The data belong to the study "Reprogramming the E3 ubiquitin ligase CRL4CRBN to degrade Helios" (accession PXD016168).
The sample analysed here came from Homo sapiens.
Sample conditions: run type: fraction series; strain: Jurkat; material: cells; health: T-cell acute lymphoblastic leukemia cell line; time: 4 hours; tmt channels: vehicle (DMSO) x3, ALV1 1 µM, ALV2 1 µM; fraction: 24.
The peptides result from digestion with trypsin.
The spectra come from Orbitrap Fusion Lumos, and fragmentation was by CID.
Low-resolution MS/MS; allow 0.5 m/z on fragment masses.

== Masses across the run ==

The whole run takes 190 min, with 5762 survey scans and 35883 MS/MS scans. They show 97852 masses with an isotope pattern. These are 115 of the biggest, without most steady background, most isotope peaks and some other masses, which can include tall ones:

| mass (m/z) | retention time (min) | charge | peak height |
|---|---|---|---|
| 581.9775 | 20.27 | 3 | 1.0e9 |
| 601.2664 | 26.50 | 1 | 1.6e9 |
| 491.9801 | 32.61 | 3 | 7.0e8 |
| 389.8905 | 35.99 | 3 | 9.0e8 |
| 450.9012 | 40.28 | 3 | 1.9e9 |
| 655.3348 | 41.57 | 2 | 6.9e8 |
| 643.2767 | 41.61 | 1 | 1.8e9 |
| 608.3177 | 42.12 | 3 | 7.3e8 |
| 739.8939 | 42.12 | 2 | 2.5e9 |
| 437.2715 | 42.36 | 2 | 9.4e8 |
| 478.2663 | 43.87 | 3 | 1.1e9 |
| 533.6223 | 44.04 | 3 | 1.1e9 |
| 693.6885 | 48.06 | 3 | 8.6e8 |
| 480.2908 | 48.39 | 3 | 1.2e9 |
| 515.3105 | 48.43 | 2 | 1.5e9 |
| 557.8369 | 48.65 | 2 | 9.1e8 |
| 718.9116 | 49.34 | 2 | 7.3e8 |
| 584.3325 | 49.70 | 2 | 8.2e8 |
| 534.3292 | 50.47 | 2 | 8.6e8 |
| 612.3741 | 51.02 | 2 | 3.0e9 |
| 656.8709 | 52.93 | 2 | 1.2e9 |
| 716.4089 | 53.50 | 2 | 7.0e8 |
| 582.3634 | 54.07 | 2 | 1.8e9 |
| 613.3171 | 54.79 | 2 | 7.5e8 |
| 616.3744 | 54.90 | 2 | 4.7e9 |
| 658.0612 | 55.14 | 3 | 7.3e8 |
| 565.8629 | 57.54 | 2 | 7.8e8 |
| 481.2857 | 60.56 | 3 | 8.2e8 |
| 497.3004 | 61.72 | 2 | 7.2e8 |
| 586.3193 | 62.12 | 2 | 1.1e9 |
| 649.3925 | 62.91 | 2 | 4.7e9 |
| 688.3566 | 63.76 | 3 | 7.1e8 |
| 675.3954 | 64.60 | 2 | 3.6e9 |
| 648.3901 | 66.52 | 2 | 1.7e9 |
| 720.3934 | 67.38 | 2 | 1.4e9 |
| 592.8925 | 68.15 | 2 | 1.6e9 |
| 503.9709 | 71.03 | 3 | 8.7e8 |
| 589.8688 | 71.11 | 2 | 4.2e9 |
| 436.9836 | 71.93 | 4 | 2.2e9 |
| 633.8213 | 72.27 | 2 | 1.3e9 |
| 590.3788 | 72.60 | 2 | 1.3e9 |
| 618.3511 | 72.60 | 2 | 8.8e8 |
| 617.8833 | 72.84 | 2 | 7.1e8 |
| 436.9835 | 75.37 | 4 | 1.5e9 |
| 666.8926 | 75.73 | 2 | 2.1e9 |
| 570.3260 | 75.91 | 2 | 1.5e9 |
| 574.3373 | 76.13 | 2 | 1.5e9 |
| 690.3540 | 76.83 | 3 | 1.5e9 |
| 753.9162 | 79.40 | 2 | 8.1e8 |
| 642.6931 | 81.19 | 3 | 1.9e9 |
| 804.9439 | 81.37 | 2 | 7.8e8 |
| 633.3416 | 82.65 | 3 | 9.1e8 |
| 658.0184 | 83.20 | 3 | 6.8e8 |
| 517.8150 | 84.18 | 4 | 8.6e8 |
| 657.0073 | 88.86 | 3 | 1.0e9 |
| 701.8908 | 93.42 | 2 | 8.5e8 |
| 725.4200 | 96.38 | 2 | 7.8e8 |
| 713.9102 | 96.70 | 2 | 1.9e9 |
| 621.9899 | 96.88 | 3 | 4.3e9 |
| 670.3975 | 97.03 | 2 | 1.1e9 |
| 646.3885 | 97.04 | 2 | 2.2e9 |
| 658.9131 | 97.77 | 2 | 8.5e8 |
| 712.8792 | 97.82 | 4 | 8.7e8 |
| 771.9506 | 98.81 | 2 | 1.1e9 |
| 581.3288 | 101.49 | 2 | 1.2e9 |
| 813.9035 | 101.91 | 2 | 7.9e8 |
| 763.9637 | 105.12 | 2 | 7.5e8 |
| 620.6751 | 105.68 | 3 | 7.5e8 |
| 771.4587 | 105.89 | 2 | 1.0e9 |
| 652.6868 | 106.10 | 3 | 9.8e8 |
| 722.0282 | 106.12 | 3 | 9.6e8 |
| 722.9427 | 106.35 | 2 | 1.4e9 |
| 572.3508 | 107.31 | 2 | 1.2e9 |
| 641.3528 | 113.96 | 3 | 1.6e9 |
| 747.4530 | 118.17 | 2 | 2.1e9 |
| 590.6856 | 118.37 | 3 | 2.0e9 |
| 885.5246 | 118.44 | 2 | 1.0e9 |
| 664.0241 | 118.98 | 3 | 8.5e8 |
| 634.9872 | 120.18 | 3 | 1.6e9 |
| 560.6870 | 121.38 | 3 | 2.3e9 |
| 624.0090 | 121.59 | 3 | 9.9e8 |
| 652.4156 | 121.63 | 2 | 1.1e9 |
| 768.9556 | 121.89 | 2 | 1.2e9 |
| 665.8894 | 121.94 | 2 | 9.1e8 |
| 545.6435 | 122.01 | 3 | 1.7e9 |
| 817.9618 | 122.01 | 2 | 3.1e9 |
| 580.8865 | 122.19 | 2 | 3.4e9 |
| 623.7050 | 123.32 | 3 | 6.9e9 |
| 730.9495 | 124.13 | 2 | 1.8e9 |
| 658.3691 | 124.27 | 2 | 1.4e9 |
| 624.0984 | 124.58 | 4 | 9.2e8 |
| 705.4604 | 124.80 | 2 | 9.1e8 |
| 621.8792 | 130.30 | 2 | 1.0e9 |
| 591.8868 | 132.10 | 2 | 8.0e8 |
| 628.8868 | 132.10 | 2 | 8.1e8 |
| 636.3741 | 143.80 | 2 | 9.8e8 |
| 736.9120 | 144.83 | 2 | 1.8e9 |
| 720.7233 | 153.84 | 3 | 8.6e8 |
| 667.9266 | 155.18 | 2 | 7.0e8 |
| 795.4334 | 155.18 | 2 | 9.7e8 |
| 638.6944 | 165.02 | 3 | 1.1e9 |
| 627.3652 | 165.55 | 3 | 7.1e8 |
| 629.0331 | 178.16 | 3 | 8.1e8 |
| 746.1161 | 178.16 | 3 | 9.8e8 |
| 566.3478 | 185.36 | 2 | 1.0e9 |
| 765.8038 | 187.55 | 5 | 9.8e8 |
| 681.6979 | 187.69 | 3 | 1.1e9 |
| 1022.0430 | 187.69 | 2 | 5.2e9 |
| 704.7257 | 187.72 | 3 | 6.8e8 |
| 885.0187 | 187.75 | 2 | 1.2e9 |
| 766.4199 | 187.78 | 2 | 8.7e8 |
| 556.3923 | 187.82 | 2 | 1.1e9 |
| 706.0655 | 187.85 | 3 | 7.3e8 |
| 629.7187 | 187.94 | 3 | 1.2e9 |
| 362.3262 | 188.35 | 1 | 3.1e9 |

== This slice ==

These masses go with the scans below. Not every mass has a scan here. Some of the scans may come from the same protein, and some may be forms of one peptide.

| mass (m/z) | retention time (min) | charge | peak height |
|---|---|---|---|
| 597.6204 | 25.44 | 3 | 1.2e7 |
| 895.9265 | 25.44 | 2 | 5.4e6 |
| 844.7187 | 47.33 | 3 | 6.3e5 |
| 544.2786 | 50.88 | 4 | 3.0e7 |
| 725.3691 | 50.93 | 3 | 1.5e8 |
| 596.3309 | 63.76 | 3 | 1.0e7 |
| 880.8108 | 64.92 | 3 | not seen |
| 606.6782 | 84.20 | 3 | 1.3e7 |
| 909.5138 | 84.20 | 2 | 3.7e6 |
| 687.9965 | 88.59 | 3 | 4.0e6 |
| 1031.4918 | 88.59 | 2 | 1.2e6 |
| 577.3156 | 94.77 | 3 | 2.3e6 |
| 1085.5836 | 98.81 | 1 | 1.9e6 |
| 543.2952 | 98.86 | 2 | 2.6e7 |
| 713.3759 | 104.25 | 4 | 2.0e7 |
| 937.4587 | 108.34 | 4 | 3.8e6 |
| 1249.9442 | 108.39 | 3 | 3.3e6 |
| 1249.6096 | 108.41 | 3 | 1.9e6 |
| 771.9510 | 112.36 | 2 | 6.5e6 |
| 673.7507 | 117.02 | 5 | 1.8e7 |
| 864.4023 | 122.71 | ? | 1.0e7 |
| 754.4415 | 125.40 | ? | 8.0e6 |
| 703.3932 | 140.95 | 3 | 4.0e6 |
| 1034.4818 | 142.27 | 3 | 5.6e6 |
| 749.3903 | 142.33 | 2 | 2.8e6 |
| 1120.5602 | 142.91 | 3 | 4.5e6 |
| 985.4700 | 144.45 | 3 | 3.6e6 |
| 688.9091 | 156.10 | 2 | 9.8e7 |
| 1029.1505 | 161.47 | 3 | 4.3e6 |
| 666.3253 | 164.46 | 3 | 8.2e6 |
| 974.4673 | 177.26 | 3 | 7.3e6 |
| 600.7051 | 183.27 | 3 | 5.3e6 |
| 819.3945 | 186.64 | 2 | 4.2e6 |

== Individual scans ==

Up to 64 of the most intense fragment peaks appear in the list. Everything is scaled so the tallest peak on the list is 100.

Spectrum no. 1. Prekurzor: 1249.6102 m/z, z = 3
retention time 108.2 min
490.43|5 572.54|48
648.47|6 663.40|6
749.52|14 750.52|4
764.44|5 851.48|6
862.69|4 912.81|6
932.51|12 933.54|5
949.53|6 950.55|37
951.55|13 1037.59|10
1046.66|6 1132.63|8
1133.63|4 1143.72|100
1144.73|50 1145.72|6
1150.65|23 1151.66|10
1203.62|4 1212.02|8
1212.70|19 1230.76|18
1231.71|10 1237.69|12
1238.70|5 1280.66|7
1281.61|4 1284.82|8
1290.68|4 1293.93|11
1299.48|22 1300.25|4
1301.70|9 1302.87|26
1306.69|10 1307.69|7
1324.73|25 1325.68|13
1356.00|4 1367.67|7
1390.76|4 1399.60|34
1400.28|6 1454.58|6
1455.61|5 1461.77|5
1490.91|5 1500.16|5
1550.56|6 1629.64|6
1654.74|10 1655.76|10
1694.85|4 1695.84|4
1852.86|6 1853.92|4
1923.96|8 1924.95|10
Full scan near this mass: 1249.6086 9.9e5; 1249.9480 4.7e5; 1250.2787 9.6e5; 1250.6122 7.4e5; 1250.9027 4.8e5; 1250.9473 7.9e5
Likeliest peptide: [+229.1629]-C[+57.0215]SSVTSVSLSSPSDASAASSSTC[+57.0215]ASPPSLTSANK[+229.1629]
Confidence in the match: 99%
Source protein: Spermatogenesis-associated serine-rich protein 2 (SPATS2, Q86XZ4)
Marked peaks: 490.43 (y2), 572.54 (y9^2), 648.47 (y4), 663.40 (b4), 749.52 (y5), 750.52 (y5+i), 764.44 (b5), 851.48 (b6), 862.69 (y6), 932.51 (b7-H2O), 933.54 (b7-H2O+i), 949.53 (y7), 950.55 (b7), 951.55 (b7+i), 1037.59 (b8), 1046.66 (y8), 1132.63 (b9-H2O), 1133.63 (b9-H2O+i), 1143.72 (y9), 1144.73 (y9+i), 1150.65 (b9), 1151.66 (b9+i), 1212.02 (y23^2), 1230.76 (y10), 1231.71 (y10+i), 1237.69 (b10), 1238.70 (b10+i), 1284.82 (y11-NH3), 1293.93 (b25-H2O^2), 1299.48 (y25^2), 1301.70 (y11), 1302.87 (b25^2), 1306.69 (b11-H2O), 1307.69 (b11-H2O+i), 1324.73 (b11), 1325.68 (b11+i), 1356.00 (y26^2), 1399.60 (b27^2 or y27^2), 1461.77 (y12), 1694.85 (b15), 1695.84 (b15+i), 1852.86 (b17), 1853.92 (b17+i), 1923.96 (b18), 1924.95 (b18+i)

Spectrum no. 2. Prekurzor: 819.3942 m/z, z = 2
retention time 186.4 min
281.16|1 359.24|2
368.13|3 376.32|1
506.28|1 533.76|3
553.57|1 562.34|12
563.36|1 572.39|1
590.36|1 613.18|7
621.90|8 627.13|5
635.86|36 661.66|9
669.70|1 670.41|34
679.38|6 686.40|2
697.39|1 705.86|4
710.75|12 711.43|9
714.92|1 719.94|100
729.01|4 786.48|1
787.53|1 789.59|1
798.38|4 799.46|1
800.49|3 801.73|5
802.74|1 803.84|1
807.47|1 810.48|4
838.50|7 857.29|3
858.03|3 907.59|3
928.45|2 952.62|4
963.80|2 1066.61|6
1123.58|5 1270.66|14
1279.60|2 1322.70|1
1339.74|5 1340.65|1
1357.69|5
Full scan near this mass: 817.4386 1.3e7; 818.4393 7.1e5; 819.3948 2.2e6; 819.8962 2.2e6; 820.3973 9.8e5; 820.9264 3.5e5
Likeliest peptide: [+229.1629]-EFGFQNNGFSVY
Confidence in the match: 99%
Source protein: Nuclear protein localization protein 4 homolog (NPLOC4, Q8TAT6)
Marked peaks: 281.16 (y2), 368.13 (y3), 800.49 (y7), 838.50 (b5), 952.62 (b6), 1066.61 (b7), 1123.58 (b8), 1270.66 (b9), 1339.74 (b10-H2O), 1357.69 (b10)

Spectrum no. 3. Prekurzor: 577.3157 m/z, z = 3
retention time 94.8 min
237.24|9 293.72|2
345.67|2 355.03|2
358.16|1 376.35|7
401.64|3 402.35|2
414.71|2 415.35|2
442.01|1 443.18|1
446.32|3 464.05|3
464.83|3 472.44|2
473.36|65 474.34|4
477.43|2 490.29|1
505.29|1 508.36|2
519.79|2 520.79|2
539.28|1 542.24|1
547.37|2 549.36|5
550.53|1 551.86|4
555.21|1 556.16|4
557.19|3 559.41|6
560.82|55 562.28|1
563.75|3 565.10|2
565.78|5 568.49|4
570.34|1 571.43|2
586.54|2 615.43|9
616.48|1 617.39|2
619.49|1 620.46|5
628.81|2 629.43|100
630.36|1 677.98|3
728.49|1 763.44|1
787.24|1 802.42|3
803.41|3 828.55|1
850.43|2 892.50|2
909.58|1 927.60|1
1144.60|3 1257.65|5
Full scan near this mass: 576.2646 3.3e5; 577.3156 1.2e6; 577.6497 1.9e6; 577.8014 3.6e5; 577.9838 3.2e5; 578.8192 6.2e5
Likeliest peptide: FRLEAPDADELPK[+229.1629]
Confidence in the match: 99%
Source protein: Aconitate hydratase, mitochondrial (ACO2, Q99798)
Marked peaks: 237.24 (y2^2), 293.72 (y3^2), 376.35 (y1), 473.36 (y2), 474.34 (y2+i), 508.36 (b9^2), 568.49 (y3-H2O), 571.43 (precursor-H2O^3), 620.46 (b11-H2O^2), 629.43 (b11^2), 677.98 (b12^2), 1144.60 (b10), 1257.65 (b11)

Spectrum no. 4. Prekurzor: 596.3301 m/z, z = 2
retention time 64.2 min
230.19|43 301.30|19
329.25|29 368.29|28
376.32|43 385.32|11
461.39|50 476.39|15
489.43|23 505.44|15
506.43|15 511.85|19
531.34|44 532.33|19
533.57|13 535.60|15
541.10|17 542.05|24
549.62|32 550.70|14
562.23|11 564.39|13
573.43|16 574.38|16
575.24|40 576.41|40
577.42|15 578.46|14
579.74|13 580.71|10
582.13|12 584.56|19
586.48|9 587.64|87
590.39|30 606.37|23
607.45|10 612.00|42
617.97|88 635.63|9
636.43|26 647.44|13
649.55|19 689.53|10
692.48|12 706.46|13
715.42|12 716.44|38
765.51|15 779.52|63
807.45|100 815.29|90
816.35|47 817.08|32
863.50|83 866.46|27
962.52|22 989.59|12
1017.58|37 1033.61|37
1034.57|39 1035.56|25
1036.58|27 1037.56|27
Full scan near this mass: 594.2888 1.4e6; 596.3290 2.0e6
Likeliest peptide: [+229.1629]-VFNGC[+57.0215]PLR
Confidence in the match: 85%
Source protein: Mitogen-activated protein kinase kinase kinase kinase 2 (MAP4K2, Q12851)
Marked peaks: 301.30 (a1), 329.25 (b1), 368.29 (y3-NH3), 385.32 (y3), 476.39 (b2), 573.43 (b3-NH3), 587.64 (precursor-H2O^2), 590.39 (b3), 647.44 (b4), 716.44 (y6), 807.45 (b5), 863.50 (y7), 989.59 (a7), 1017.58 (b7)

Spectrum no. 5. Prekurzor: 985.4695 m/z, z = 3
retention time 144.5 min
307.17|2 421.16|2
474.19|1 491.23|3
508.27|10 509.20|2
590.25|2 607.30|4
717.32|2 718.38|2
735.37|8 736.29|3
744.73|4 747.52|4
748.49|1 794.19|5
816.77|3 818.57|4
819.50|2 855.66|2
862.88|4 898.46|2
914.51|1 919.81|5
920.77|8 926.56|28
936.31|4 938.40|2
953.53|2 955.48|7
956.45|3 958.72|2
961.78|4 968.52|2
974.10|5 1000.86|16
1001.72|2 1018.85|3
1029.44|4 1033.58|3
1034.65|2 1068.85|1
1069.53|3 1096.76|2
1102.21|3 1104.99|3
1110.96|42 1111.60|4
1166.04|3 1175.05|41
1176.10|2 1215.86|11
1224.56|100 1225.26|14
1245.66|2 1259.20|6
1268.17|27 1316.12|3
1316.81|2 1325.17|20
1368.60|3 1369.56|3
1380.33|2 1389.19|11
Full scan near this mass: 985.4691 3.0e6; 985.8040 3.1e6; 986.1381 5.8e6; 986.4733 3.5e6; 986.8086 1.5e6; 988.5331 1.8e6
Likeliest peptide: [+229.1629]-FVTAVATGGPDNQVHFEGYQVSNQC[+57.0215]
Confidence in the match: 99%
Source protein: Nuclear protein localization protein 4 homolog (NPLOC4, Q8TAT6)
Marked peaks: 491.23 (y4-NH3), 508.27 (y4), 509.20 (y4+i), 607.30 (y5), 735.37 (y6), 736.29 (y6+i), 747.52 (b5), 748.49 (b5+i), 794.19 (b14^2), 818.57 (b6), 819.50 (b6+i), 898.46 (y7), 936.31 (b16^2), 955.48 (y8), 956.45 (y8+i), 1000.86 (b17^2), 1033.58 (b9), 1034.65 (b9+i), 1110.96 (b19^2), 1175.05 (b20^2), 1224.56 (b21^2), 1245.66 (b11), 1368.60 (y11), 1369.56 (y11+i)

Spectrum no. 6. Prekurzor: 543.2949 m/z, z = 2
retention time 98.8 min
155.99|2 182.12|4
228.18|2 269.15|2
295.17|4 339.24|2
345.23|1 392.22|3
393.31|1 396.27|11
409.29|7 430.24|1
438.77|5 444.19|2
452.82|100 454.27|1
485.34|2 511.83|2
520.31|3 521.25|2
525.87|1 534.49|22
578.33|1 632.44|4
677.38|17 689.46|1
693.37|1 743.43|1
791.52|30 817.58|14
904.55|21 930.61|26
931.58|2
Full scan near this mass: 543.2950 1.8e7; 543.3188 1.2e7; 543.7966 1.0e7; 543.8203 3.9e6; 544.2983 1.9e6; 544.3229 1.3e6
Likeliest peptide: [+229.1629]-YQGVNLY
Confidence in the match: 99%
Source protein: Polyadenylate-binding protein 1 (PABPC1, P11940) (or a close relative)
Marked peaks: 182.12 (y1), 295.17 (y2), 392.22 (y3-NH3), 409.29 (y3), 534.49 (precursor-H2O^2), 578.33 (b3), 677.38 (b4), 791.52 (b5), 904.55 (b6)

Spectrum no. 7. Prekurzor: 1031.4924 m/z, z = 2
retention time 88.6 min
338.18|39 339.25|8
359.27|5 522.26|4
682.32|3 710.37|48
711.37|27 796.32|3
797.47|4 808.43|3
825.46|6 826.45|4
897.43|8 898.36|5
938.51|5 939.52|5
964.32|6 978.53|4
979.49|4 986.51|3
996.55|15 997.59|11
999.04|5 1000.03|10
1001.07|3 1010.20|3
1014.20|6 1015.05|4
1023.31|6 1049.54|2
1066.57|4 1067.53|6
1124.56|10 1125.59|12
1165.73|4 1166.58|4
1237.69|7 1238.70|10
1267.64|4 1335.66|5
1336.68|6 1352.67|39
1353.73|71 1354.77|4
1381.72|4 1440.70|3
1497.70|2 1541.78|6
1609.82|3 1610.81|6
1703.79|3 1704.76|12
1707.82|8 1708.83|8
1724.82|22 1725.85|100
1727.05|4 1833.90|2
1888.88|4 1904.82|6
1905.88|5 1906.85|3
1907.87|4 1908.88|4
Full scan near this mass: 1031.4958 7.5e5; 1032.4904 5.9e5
Likeliest peptide: [+229.1629]-EYC[+57.0215]NTVQLDSGIDYR
Confidence in the match: 99%
Source protein: AFG1-like ATPase (AFG1L, Q8WV93)
Marked peaks: 338.18 (y2), 359.27 (b1), 522.26 (b2), 682.32 (b3), 710.37 (y6), 711.37 (y6+i), 796.32 (b4), 808.43 (y7-NH3), 825.46 (y7), 826.45 (y7+i), 897.43 (b5), 898.36 (b5+i), 938.51 (y8), 978.53 (b6-H2O), 979.49 (b6-NH3), 996.55 (b6), 997.59 (b6+i), 1049.54 (y9-NH3), 1066.57 (y9), 1124.56 (b7), 1165.73 (y10), 1237.69 (b8), 1335.66 (b9-NH3), 1352.67 (b9), 1609.82 (b12), 1703.79 (y14), 1707.82 (b13-NH3), 1708.83 (b13-NH3+i), 1724.82 (b13)

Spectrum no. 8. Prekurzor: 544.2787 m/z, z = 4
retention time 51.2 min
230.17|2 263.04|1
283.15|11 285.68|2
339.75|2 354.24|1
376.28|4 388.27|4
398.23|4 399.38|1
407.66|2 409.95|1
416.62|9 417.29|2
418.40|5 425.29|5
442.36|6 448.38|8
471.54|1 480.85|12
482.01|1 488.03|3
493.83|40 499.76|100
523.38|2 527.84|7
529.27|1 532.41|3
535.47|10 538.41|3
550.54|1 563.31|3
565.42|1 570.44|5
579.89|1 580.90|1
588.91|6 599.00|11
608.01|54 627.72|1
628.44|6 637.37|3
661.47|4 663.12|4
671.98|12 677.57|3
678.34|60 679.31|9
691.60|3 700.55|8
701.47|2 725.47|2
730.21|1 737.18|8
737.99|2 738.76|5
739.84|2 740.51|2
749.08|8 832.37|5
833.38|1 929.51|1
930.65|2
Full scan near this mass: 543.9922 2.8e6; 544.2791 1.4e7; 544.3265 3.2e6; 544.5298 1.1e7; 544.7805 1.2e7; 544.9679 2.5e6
Likeliest peptide: [+229.1629]-GEFDPGQDTYQHPPK[+229.1629]
Confidence in the match: 99%
Source protein: Aconitate hydratase, mitochondrial (ACO2, Q99798)
Marked peaks: 376.28 (y1), 398.23 (b2-H2O), 399.38 (b2-H2O+i), 418.40 (y5^2), 480.85 (b7^2), 493.83 (y11-H2O^3), 499.76 (y11^3 or y6^2), 535.47 (a3), 563.31 (b3), 570.44 (y3), 588.91 (b9^2), 599.00 (y8-H2O^2), 608.01 (y8^2), 671.98 (y9^2), 678.34 (b4), 679.31 (b4+i), 700.55 (y10^2), 749.08 (y11^2), 832.37 (b6), 833.38 (b6+i)

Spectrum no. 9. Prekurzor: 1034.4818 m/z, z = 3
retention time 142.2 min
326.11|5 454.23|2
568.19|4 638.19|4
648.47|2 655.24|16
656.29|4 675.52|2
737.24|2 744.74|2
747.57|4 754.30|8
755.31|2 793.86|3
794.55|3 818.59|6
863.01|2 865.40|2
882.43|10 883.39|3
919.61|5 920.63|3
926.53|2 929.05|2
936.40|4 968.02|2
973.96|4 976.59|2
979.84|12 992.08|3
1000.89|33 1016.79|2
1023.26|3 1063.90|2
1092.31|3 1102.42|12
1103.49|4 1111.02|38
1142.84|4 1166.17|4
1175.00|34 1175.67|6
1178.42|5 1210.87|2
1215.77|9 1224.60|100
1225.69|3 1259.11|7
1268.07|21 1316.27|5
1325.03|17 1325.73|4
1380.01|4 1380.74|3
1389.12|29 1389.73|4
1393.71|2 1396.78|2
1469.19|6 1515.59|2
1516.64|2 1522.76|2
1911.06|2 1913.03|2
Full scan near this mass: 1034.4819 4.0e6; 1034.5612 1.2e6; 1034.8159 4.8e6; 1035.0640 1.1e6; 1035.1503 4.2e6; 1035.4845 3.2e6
Compared with scan 5, the neutral mass is about 147.04 Da heavier. Recurring here: scan 5's b5, b6, b17^2, b19^2, b20^2 and b21^2. Shifted by that mass: that scan's y4 to 655.24 (y5 here), y5 to 754.30 (y6 here), y6 to 882.43 (y7 here), y8 to 1102.42 (y9 here), y11 to 1515.59 (y12 here).
Likeliest peptide: [+229.1629]-FVTAVATGGPDNQVHFEGYQVSNQC[+57.0215]M[+15.9949]
Confidence in the match: 99%
Source protein: Nuclear protein localization protein 4 homolog (NPLOC4, Q8TAT6)
Marked peaks: 326.11 (y2), 454.23 (y3), 568.19 (y4), 638.19 (y5-NH3), 648.47 (b4), 655.24 (y5), 656.29 (y5+i), 737.24 (y6-NH3), 747.57 (b5), 754.30 (y6), 755.31 (y6+i), 818.59 (b6), 865.40 (y7-NH3), 882.43 (y7), 883.39 (y7+i), 919.61 (b7), 920.63 (b7+i), 929.05 (y15^2), 976.59 (b8), 1000.89 (b17^2), 1102.42 (y9), 1103.49 (y9+i), 1111.02 (b19^2), 1175.00 (b20^2), 1224.60 (b21^2), 1268.07 (b22^2), 1325.03 (b23^2), 1389.12 (b24^2), 1515.59 (y12), 1516.64 (y12+i)

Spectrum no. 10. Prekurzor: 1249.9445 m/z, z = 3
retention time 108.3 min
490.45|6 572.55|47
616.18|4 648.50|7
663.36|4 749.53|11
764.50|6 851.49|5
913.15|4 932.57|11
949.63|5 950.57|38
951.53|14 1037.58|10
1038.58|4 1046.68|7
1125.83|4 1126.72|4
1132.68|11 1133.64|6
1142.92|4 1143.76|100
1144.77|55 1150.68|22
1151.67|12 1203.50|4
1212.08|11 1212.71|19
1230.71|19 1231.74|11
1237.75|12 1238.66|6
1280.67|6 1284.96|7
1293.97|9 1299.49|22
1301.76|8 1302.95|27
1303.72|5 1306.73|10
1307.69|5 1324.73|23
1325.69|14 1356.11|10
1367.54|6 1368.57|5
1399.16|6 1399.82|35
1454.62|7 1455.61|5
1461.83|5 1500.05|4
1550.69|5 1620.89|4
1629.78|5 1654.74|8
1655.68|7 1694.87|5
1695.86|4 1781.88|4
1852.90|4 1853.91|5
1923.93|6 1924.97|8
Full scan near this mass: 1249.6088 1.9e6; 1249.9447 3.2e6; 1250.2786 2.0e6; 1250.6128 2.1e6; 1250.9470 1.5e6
Likeliest peptide: [+229.1629]-C[+57.0215]SSVTSVSLSSPSDASAASSSTC[+57.0215]ASPPSLTSANK[+229.1629] via the M+1 peak
Confidence in the match: 99%
Source protein: Spermatogenesis-associated serine-rich protein 2 (SPATS2, Q86XZ4)
Marked peaks: 490.45 (y2), 572.55 (y9^2), 648.50 (y4), 663.36 (b4), 749.53 (y5), 764.50 (b5), 851.49 (b6), 932.57 (b7-H2O or y7-NH3), 949.63 (y7), 950.57 (b7), 951.53 (b7+i), 1037.58 (b8), 1038.58 (b8+i), 1046.68 (y8), 1126.72 (y9-NH3), 1132.68 (b9-H2O), 1133.64 (b9-H2O+i), 1143.76 (y9), 1144.77 (y9+i), 1150.68 (b9), 1151.67 (b9+i), 1212.08 (y23^2), 1230.71 (y10), 1231.74 (y10+i), 1237.75 (b10), 1238.66 (b10+i), 1299.49 (y25^2), 1301.76 (y11), 1302.95 (b25^2), 1306.73 (b11-H2O), 1307.69 (b11-H2O+i), 1324.73 (b11), 1325.69 (b11+i), 1356.11 (y26^2), 1399.16 (y27^2), 1461.83 (y12), 1694.87 (b15), 1695.86 (b15+i), 1781.88 (b16), 1852.90 (b17), 1853.91 (b17+i), 1923.93 (b18), 1924.97 (b18+i)

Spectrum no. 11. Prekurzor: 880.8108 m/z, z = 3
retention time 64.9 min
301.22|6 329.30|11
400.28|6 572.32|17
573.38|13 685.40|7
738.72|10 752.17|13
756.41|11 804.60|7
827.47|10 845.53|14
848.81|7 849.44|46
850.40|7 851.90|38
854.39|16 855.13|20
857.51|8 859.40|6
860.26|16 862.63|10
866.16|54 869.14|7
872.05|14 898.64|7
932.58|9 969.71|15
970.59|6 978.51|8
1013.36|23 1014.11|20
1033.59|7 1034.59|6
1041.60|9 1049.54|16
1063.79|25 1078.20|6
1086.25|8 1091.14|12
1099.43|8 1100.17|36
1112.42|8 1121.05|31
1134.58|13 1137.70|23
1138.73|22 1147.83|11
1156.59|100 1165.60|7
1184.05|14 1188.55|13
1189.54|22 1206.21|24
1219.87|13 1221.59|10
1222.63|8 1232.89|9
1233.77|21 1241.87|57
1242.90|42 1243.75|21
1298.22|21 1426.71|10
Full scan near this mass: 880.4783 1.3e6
Likeliest peptide: [+229.1629]-VANTSTQTM[+15.9949]GPR[+14.0157]PAAAAAAATPAVR
Confidence in the match: 85%
Source protein: Polyadenylate-binding protein 1 (PABPC1, P11940)
Marked peaks: 301.22 (a1), 329.30 (b1), 400.28 (b2), 756.41 (y8), 827.47 (y9), 872.05 (b15^2), 969.71 (y11 or b18-H2O^2), 978.51 (b18^2), 1049.54 (b20^2), 1091.14 (b21-H2O^2), 1100.17 (b21^2), 1121.05 (y23^2), 1137.70 (y13), 1156.59 (y24^2), 1184.05 (b23^2), 1233.77 (b24^2)

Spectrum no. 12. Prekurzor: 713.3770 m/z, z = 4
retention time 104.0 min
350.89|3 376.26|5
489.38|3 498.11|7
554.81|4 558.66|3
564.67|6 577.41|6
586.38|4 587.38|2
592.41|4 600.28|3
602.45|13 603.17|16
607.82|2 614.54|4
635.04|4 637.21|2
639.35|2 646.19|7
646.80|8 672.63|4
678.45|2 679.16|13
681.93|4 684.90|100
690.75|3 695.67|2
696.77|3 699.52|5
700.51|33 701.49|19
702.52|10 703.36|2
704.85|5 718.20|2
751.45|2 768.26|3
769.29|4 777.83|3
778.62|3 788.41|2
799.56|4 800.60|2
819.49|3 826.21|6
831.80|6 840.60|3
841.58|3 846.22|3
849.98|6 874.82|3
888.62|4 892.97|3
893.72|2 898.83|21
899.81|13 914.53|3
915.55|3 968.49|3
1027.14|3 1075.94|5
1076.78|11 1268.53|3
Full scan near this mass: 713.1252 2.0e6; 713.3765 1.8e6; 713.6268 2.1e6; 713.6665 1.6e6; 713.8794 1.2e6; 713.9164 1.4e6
Likeliest peptide: no confident match

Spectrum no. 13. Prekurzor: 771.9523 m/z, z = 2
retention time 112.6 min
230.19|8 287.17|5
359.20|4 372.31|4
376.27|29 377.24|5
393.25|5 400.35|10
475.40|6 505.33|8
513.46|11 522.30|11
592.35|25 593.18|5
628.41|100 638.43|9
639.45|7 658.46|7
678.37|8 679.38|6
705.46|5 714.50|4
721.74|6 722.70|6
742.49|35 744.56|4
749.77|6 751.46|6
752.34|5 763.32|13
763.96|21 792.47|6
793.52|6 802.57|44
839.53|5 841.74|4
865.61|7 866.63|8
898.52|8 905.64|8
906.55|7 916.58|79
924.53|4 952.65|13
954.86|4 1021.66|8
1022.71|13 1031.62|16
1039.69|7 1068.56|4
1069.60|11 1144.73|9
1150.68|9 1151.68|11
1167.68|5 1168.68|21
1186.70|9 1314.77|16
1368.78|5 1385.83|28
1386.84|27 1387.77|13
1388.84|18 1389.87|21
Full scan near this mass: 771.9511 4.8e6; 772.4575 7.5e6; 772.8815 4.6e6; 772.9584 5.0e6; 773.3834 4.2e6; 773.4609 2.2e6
Likeliest peptide: [+229.1629]-YQ[+0.9840]GVNLYVK[+229.1629]
Confidence in the match: 85%
Source protein: Polyadenylate-binding protein 1 (PABPC1, P11940) (or a close relative)
Marked peaks: 359.20 (y1-NH3), 376.27 (y1), 377.24 (y1+i), 393.25 (b1), 475.40 (y2), 505.33 (b2-NH3), 522.30 (b2), 638.43 (y3), 678.37 (b4), 751.46 (y4), 792.47 (b5), 865.61 (y5), 905.64 (b6), 1021.66 (y7), 1068.56 (b7), 1150.68 (y8), 1167.68 (b8)

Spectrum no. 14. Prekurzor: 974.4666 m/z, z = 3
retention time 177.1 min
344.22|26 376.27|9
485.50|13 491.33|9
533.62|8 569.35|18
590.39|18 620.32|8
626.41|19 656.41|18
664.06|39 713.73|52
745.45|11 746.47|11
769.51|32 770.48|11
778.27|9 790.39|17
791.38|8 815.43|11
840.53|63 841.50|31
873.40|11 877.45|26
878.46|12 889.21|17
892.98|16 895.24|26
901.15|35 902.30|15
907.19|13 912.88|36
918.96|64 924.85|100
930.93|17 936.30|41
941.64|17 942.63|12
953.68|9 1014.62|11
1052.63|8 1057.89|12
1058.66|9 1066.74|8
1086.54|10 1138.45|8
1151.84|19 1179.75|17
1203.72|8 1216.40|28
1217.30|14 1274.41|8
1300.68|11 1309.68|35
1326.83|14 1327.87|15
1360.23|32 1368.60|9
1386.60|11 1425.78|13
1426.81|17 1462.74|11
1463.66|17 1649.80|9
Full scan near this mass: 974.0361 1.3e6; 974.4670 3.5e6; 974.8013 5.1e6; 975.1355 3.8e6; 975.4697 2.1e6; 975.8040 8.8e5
Likeliest peptide: [+229.1629]-NPGASLAEPLFVENDSSSSGLEDATAN
Confidence in the match: 99%
Source protein: Isoform D of Kinesin light chain 1 (KLC1, Q07866-10)
Marked peaks: 344.22 (b1), 376.27 (y4), 485.50 (b8^2), 491.33 (y5), 569.35 (b4), 590.39 (b10^2), 620.32 (y6), 656.41 (b5), 664.06 (b11^2), 713.73 (b12^2), 769.51 (b6), 770.48 (b6+i), 778.27 (b13^2), 790.39 (y8), 791.38 (y8+i), 840.53 (b7), 841.50 (b7+i), 877.45 (y9), 878.46 (y9+i), 936.30 (b16^2), 1066.74 (b19^2 or b9), 1138.45 (y12), 1151.84 (b21^2), 1179.75 (b10), 1216.40 (b22^2), 1326.83 (b11), 1327.87 (b11+i), 1425.78 (b12)

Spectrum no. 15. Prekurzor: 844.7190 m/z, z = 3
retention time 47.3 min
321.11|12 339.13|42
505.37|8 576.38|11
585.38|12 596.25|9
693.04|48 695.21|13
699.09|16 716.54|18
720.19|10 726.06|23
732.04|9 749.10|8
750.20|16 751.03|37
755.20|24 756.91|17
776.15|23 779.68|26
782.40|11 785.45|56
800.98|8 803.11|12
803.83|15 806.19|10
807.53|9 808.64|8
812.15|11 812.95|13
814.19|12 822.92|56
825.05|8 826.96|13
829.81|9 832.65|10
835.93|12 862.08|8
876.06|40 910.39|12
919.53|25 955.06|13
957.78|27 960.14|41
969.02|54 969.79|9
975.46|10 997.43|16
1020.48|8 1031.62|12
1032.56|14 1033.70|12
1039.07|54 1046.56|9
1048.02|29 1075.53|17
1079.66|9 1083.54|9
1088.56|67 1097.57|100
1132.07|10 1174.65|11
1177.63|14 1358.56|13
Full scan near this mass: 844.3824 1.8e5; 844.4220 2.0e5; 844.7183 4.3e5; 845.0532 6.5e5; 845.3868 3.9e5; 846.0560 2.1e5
Likeliest peptide: [+229.1629]-AGQVMC[+57.0215]VAQGSGHTHSVGTVC[+57.0215]C[+57.0215]
Confidence in the match: 99%
Source protein: Transducin beta-like protein 3 (TBL3, Q12788)
Marked peaks: 321.11 (y2-H2O), 339.13 (y2), 585.38 (b4), 596.25 (y5), 695.21 (y6), 716.54 (b5), 756.91 (b13^2), 779.68 (y15^2), 782.40 (y7), 785.45 (b21^3), 807.53 (b14^2), 876.06 (b15^2), 919.53 (y8 or b16^2), 960.14 (b17-H2O^2), 969.02 (b17^2), 975.46 (b7), 997.43 (b18^2), 1020.48 (y9), 1039.07 (b19-H2O^2), 1046.56 (b8), 1048.02 (b19^2), 1097.57 (b20^2), 1174.65 (b9), 1177.63 (b21^2), 1358.56 (y13)

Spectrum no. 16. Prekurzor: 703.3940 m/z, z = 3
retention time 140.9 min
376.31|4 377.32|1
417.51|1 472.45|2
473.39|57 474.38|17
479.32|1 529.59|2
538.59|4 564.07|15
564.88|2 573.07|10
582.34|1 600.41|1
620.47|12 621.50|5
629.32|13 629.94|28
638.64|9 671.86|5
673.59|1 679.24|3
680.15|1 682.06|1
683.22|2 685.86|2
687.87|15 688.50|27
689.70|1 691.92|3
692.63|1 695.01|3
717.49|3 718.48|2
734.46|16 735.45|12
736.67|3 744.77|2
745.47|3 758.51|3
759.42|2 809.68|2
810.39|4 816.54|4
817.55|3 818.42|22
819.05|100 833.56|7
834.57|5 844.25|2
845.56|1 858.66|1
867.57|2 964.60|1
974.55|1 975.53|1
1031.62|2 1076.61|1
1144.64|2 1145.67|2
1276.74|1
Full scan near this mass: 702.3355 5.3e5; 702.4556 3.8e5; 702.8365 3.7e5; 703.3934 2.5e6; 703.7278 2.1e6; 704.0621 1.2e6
Likeliest peptide: [+229.1629]-ELQSASETSLVNFPK[+229.1629]
Confidence in the match: 99%
Source protein: Chromodomain-helicase-DNA-binding protein 9 (CHD9, Q3L8U1)
Marked peaks: 376.31 (y1), 377.32 (y1+i), 473.39 (y2), 474.38 (y2+i), 538.59 (b8^2), 573.07 (b9-H2O^2), 620.47 (y3), 621.50 (y3+i), 629.32 (b10-H2O^2), 638.64 (b10^2), 687.87 (b11^2), 717.49 (y4-NH3), 734.46 (y4), 758.51 (b5), 759.42 (b5+i), 809.68 (b13-H2O^2), 816.54 (y5-NH3), 818.42 (b13^2), 819.05 (y13^2), 833.56 (y5), 974.55 (b7)

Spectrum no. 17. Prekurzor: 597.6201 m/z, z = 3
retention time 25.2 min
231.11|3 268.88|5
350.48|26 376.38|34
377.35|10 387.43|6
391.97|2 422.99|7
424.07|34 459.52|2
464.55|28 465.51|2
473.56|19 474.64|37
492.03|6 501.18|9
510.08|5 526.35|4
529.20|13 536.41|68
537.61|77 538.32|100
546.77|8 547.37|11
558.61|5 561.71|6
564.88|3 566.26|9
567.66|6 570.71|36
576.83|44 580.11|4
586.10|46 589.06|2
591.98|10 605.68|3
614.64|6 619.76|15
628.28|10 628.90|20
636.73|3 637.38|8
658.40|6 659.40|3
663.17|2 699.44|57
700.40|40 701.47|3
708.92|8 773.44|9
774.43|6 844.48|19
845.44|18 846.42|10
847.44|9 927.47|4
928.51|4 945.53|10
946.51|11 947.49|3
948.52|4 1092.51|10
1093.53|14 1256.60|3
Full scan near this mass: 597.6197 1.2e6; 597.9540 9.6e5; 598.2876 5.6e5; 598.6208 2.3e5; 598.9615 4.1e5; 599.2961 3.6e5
Likeliest peptide: [+229.1629]-NEGQDATM[+15.9949]YC[+57.0215]K[+229.1629]
Confidence in the match: 99%
Source protein: Neuroplastin (NPTN, Q9Y639)
Marked peaks: 268.88 (y2^2), 350.48 (y3^2), 376.38 (y1), 377.35 (y1+i), 387.43 (b5^2), 422.99 (b6^2), 424.07 (y4^2), 464.55 (b7-H2O^2), 473.56 (b7^2), 474.64 (y5^2), 510.08 (y6^2), 536.41 (y2), 546.77 (b8^2), 591.98 (precursor-H2O^3), 628.28 (b9^2), 658.40 (b4), 659.40 (b4+i), 699.44 (y3), 773.44 (b5), 844.48 (b6), 927.47 (b7-H2O), 928.51 (b7-NH3), 945.53 (b7), 1092.51 (b8)

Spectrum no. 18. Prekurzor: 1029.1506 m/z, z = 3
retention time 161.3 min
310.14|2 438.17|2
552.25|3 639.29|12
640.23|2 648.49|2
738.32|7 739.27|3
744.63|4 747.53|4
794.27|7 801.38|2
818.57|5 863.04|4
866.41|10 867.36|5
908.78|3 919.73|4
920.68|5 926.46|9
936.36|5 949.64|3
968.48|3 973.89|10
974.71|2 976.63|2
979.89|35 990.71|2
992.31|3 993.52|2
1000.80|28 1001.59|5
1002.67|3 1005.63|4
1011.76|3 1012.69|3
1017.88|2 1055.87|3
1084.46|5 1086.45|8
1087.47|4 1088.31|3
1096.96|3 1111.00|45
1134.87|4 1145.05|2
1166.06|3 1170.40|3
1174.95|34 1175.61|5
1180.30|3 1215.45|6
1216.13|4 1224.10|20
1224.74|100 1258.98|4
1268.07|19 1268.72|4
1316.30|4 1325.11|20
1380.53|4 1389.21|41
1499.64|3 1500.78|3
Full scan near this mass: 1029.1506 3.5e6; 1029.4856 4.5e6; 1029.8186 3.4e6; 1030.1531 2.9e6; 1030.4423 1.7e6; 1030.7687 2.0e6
Against scan 9, the neutral mass is about 15.99 Da lighter. Recurring here: scan 9's b6, b7, b8, b17^2, b19^2, b20^2, b22^2 and b23^2. Moved by the same mass: that scan's y2 to 310.14, y3 to 438.17, y4 to 552.25, y5 to 639.29, y6 to 738.32.
Likeliest peptide: [+229.1629]-FVTAVATGGPDNQVHFEGYQVSNQC[+57.0215]M
Confidence in the match: 99%
Source protein: Nuclear protein localization protein 4 homolog (NPLOC4, Q8TAT6)
Marked peaks: 310.14 (y2), 438.17 (y3), 552.25 (y4), 639.29 (y5), 640.23 (y5+i), 648.49 (b4), 738.32 (y6), 739.27 (y6+i), 747.53 (b5), 818.57 (b6), 866.41 (y7), 867.36 (y7+i), 919.73 (b7), 976.63 (b8), 1000.80 (b17^2), 1005.63 (a9), 1086.45 (y9), 1087.47 (y9+i), 1111.00 (b19^2), 1174.95 (b20^2), 1215.45 (y10), 1224.10 (b21^2), 1268.07 (b22^2), 1325.11 (b23^2), 1499.64 (y12), 1500.78 (y12+i)

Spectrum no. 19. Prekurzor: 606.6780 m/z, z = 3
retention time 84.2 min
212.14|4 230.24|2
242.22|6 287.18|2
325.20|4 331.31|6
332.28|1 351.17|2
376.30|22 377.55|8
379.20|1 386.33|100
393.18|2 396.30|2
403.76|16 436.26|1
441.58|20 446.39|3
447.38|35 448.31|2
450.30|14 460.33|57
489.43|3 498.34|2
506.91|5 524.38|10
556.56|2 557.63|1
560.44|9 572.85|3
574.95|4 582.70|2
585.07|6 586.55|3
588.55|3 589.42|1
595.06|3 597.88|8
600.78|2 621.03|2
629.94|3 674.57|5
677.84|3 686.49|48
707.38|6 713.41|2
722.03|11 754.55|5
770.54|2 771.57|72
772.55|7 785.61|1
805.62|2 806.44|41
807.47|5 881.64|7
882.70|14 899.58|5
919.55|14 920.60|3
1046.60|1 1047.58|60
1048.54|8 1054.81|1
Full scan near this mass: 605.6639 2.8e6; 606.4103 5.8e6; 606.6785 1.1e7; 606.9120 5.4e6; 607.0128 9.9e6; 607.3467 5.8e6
Likeliest peptide: [+229.1629]-C[+57.0215]TSEVIQPNLAK[+229.1629]
Confidence in the match: 99%
Source protein: Divergent protein kinase domain 1A (DIPK1A, Q5T7M9)
Marked peaks: 376.30 (y1), 386.33 (y5^2), 403.76 (b5^2), 447.38 (y2), 448.31 (y2+i), 450.30 (y6^2), 460.33 (b6^2), 506.91 (y7^2), 524.38 (b7^2), 560.44 (y3), 572.85 (b8^2), 629.94 (b9^2), 674.57 (y4), 686.49 (b10^2), 707.38 (b4), 722.03 (b11^2), 754.55 (y5-NH3), 771.57 (y5), 772.55 (y5+i), 806.44 (b5), 807.47 (b5+i), 899.58 (y6), 919.55 (b6), 920.60 (b6+i), 1047.58 (b7), 1048.54 (b7+i)

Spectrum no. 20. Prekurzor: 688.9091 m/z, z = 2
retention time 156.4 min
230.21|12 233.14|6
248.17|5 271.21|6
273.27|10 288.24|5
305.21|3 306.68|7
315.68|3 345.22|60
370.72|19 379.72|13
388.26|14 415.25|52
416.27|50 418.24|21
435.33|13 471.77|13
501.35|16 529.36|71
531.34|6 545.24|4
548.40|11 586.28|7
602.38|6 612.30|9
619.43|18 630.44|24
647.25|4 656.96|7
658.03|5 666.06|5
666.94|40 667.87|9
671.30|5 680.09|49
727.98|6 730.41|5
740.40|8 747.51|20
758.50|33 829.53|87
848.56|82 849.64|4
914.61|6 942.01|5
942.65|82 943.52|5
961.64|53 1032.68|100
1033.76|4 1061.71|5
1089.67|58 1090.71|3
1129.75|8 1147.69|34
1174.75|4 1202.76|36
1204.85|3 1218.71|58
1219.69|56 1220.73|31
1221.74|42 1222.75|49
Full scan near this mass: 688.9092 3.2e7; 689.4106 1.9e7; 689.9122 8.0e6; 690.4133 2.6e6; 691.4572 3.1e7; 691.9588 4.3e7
Likeliest peptide: [+229.1629]-DAITQALFLR
Confidence in the match: 99%
Source protein: WD repeat-containing protein 3 (WDR3, Q9UNX4)
Marked peaks: 271.21 (y2-NH3), 288.24 (y2), 345.22 (b1), 388.26 (a2), 418.24 (y3-NH3), 435.33 (y3), 501.35 (a3), 529.36 (b3), 531.34 (y4-NH3), 548.40 (y4), 612.30 (b4-H2O), 619.43 (y5), 630.44 (b4), 680.09 (precursor-H2O^2), 740.40 (b5-H2O), 747.51 (y6), 758.50 (b5), 829.53 (b6), 848.56 (y7), 849.64 (y7+i), 914.61 (a7), 942.65 (b7), 943.52 (b7+i), 961.64 (y8), 1032.68 (y9), 1033.76 (y9+i), 1061.71 (a8), 1089.67 (b8), 1090.71 (b8+i), 1174.75 (a9), 1202.76 (b9)

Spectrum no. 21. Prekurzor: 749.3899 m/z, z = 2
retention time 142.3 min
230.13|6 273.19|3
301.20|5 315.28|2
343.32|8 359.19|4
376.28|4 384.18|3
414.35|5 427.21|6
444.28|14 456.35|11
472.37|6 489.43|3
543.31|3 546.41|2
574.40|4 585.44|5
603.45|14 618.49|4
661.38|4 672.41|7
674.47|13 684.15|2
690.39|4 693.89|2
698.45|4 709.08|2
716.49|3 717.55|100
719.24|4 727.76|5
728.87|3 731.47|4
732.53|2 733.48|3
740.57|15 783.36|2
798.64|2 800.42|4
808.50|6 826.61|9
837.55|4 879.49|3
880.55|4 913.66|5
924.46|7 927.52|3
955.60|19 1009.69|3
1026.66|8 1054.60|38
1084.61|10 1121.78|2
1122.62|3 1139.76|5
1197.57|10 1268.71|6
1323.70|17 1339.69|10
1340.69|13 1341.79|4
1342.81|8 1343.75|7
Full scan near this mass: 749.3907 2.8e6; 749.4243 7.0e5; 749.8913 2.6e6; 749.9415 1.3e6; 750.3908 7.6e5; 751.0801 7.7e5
Likeliest peptide: [+229.1629]-ALC[+57.0215]SFFVPGDR
Confidence in the match: 99%
Source protein: WD repeat-containing protein 3 (WDR3, Q9UNX4)
Marked peaks: 301.20 (b1), 414.35 (b2), 427.21 (y4-NH3), 444.28 (y4), 543.31 (y5), 546.41 (a3), 574.40 (b3), 661.38 (b4), 672.41 (y6-H2O), 690.39 (y6), 740.57 (precursor-H2O^2), 808.50 (b5), 837.55 (y7), 924.46 (y8), 927.52 (a6), 955.60 (b6), 1026.66 (a7), 1054.60 (b7), 1084.61 (y9), 1197.57 (y10), 1323.70 (b10)

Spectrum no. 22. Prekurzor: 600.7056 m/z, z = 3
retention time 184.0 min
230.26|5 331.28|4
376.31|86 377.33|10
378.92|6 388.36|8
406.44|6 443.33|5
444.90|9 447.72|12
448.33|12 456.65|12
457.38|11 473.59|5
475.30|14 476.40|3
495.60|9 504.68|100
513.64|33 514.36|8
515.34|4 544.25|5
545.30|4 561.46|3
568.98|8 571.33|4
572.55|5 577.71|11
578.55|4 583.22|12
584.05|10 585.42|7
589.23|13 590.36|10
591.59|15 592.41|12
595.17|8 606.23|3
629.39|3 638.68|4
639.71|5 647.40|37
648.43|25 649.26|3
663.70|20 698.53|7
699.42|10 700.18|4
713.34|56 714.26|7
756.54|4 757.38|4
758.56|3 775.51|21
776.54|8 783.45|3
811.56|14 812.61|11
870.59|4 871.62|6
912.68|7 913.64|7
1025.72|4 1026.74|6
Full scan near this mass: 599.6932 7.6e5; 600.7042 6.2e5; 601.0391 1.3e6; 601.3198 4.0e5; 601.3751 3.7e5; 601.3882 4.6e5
Likeliest peptide: [+229.1629]-GANLLLTLQGDVK[+229.1629]
Confidence in the match: 99%
Source protein: Mitogen-activated protein kinase kinase kinase kinase 2 (MAP4K2, Q12851)
Marked peaks: 376.31 (y1), 377.33 (y1+i), 388.36 (y5^2), 406.44 (b6^2), 444.90 (y6^2), 447.72 (b7-H2O^2), 456.65 (b7^2), 475.30 (y2), 476.40 (y2+i), 495.60 (y7^2), 504.68 (b8-H2O^2), 513.64 (b8^2), 577.71 (b9^2), 585.42 (b4), 590.36 (y3), 629.39 (y4-H2O), 647.40 (y4), 663.70 (b11^2), 698.53 (b5), 713.34 (b12^2), 775.51 (y5), 776.54 (y5+i), 811.56 (b6), 912.68 (b7), 1025.72 (b8)

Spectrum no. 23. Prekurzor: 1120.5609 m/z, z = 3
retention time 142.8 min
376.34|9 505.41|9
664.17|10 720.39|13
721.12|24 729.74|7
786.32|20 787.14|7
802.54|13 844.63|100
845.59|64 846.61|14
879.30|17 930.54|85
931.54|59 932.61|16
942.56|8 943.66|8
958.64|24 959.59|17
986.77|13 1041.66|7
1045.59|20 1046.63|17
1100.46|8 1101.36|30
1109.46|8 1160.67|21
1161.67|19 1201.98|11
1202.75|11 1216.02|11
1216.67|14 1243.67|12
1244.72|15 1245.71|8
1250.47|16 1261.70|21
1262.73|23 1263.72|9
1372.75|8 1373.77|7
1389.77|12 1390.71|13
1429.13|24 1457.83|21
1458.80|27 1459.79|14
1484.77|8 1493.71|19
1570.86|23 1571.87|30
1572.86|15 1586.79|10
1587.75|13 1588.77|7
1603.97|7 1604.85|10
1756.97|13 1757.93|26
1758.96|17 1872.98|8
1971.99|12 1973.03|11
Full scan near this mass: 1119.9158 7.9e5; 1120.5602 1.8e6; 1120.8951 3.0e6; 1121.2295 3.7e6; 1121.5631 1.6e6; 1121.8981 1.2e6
Likeliest peptide: [+229.1629]-TPESSAQPSETILWDVQTDSNPNQEK[+229.1629]
Confidence in the match: 99%
Source protein: Zinc finger protein 654 (ZNF654, Q8IZM8)
Marked peaks: 376.34 (y1), 505.41 (y2), 729.74 (b12^2), 786.32 (b13^2), 802.54 (b6 or y12^2), 844.63 (y5), 845.59 (y5+i), 879.30 (b14^2), 930.54 (b7), 931.54 (b7+i), 958.64 (y6), 959.59 (y6+i), 1045.59 (y7), 1100.46 (b18^2), 1160.67 (y8), 1161.67 (y8+i), 1201.98 (b20^2), 1216.02 (y19^2), 1243.67 (b10), 1244.72 (y9-NH3), 1245.71 (y9-NH3+i), 1261.70 (y9), 1372.75 (y10-NH3), 1373.77 (y10-NH3+i), 1389.77 (y10), 1457.83 (b12), 1570.86 (b13), 1586.79 (y12-NH3), 1603.97 (y12), 1756.97 (b14)

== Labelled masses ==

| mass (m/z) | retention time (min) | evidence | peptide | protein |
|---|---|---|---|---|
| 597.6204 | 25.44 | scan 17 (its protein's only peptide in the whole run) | [+229.1629]-NEGQDATM[+15.9949]YC[+57.0215]K[+229.1629] | NPTN (rests on one peptide) |
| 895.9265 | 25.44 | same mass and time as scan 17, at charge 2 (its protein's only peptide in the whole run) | [+229.1629]-NEGQDATM[+15.9949]YC[+57.0215]K[+229.1629] | NPTN (rests on one peptide) |
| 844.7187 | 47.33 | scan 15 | [+229.1629]-AGQVMC[+57.0215]VAQGSGHTHSVGTVC[+57.0215]C[+57.0215] | TBL3 |
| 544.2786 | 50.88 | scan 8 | [+229.1629]-GEFDPGQDTYQHPPK[+229.1629] | ACO2 |
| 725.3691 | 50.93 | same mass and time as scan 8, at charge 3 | [+229.1629]-GEFDPGQDTYQHPPK[+229.1629] | ACO2 |
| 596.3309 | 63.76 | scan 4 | [+229.1629]-VFNGC[+57.0215]PLR | MAP4K2 |
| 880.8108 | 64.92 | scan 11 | [+229.1629]-VANTSTQTM[+15.9949]GPR[+14.0157]PAAAAAAATPAVR | PABPC1 |
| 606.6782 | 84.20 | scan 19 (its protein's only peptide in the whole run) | [+229.1629]-C[+57.0215]TSEVIQPNLAK[+229.1629] | DIPK1A (rests on one peptide) |
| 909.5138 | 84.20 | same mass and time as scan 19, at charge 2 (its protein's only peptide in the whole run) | [+229.1629]-C[+57.0215]TSEVIQPNLAK[+229.1629] | DIPK1A (rests on one peptide) |
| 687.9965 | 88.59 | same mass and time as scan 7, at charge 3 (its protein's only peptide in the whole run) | [+229.1629]-EYC[+57.0215]NTVQLDSGIDYR | AFG1L (rests on one peptide) |
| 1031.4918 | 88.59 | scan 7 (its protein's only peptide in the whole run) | [+229.1629]-EYC[+57.0215]NTVQLDSGIDYR | AFG1L (rests on one peptide) |
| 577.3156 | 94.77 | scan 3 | FRLEAPDADELPK[+229.1629] | ACO2 |
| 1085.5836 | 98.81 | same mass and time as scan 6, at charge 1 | [+229.1629]-YQGVNLY | PABPC1 (or a close relative) |
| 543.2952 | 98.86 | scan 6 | [+229.1629]-YQGVNLY | PABPC1 (or a close relative) |
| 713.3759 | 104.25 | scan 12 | unassigned | - |
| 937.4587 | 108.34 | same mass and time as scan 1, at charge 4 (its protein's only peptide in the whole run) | [+229.1629]-C[+57.0215]SSVTSVSLSSPSDASAASSSTC[+57.0215]ASPPSLTSANK[+229.1629] | SPATS2 (rests on one peptide) |
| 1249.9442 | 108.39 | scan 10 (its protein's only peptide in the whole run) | [+229.1629]-C[+57.0215]SSVTSVSLSSPSDASAASSSTC[+57.0215]ASPPSLTSANK[+229.1629] via the M+1 peak | SPATS2 (rests on one peptide) |
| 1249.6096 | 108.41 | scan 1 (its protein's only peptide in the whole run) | [+229.1629]-C[+57.0215]SSVTSVSLSSPSDASAASSSTC[+57.0215]ASPPSLTSANK[+229.1629] | SPATS2 (rests on one peptide) |
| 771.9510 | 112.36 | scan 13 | [+229.1629]-YQ[+0.9840]GVNLYVK[+229.1629] | PABPC1 (or a close relative) |
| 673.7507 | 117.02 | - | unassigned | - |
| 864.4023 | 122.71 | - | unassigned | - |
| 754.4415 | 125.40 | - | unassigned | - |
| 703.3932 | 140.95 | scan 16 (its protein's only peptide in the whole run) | [+229.1629]-ELQSASETSLVNFPK[+229.1629] | CHD9 (rests on one peptide) |
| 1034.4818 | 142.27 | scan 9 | [+229.1629]-FVTAVATGGPDNQVHFEGYQVSNQC[+57.0215]M[+15.9949] | NPLOC4 |
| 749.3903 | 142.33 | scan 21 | [+229.1629]-ALC[+57.0215]SFFVPGDR | WDR3 |
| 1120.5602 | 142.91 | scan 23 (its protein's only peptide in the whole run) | [+229.1629]-TPESSAQPSETILWDVQTDSNPNQEK[+229.1629] | ZNF654 (rests on one peptide) |
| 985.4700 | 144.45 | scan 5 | [+229.1629]-FVTAVATGGPDNQVHFEGYQVSNQC[+57.0215] | NPLOC4 |
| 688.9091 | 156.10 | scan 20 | [+229.1629]-DAITQALFLR | WDR3 |
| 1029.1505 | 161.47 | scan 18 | [+229.1629]-FVTAVATGGPDNQVHFEGYQVSNQC[+57.0215]M | NPLOC4 |
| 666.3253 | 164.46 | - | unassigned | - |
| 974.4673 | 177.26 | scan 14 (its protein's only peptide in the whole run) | [+229.1629]-NPGASLAEPLFVENDSSSSGLEDATAN | KLC1 (rests on one peptide) |
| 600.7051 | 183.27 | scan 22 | [+229.1629]-GANLLLTLQGDVK[+229.1629] | MAP4K2 |
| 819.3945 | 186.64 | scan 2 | [+229.1629]-EFGFQNNGFSVY | NPLOC4 |

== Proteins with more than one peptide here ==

- Scans 2, 5, 9 and 18: 3 peptides of Nuclear protein localization protein 4 homolog (NPLOC4, Q8TAT6). These scans cover residues 36-47 and 367-392 of its 608 residues.
- Scans 3 and 8: 2 peptides of Aconitate hydratase, mitochondrial (ACO2, Q99798). These scans cover residues 522-549 of its 780 residues.
- Scans 4 and 22: 2 peptides of Mitogen-activated protein kinase kinase kinase kinase 2 (MAP4K2, Q12851). These scans cover residues 139-151 and 477-484 of its 820 residues.
- Scans 6, 11 and 13: 3 peptides of Polyadenylate-binding protein 1 (PABPC1, P11940). These scans cover residues 291-299 and 482-506 of its 636 residues. 2 of the peptides could also come from a close relative.
- Scans 20 and 21: 2 peptides of WD repeat-containing protein 3 (WDR3, Q9UNX4). These scans cover residues 150-159 and 457-467 of its 943 residues.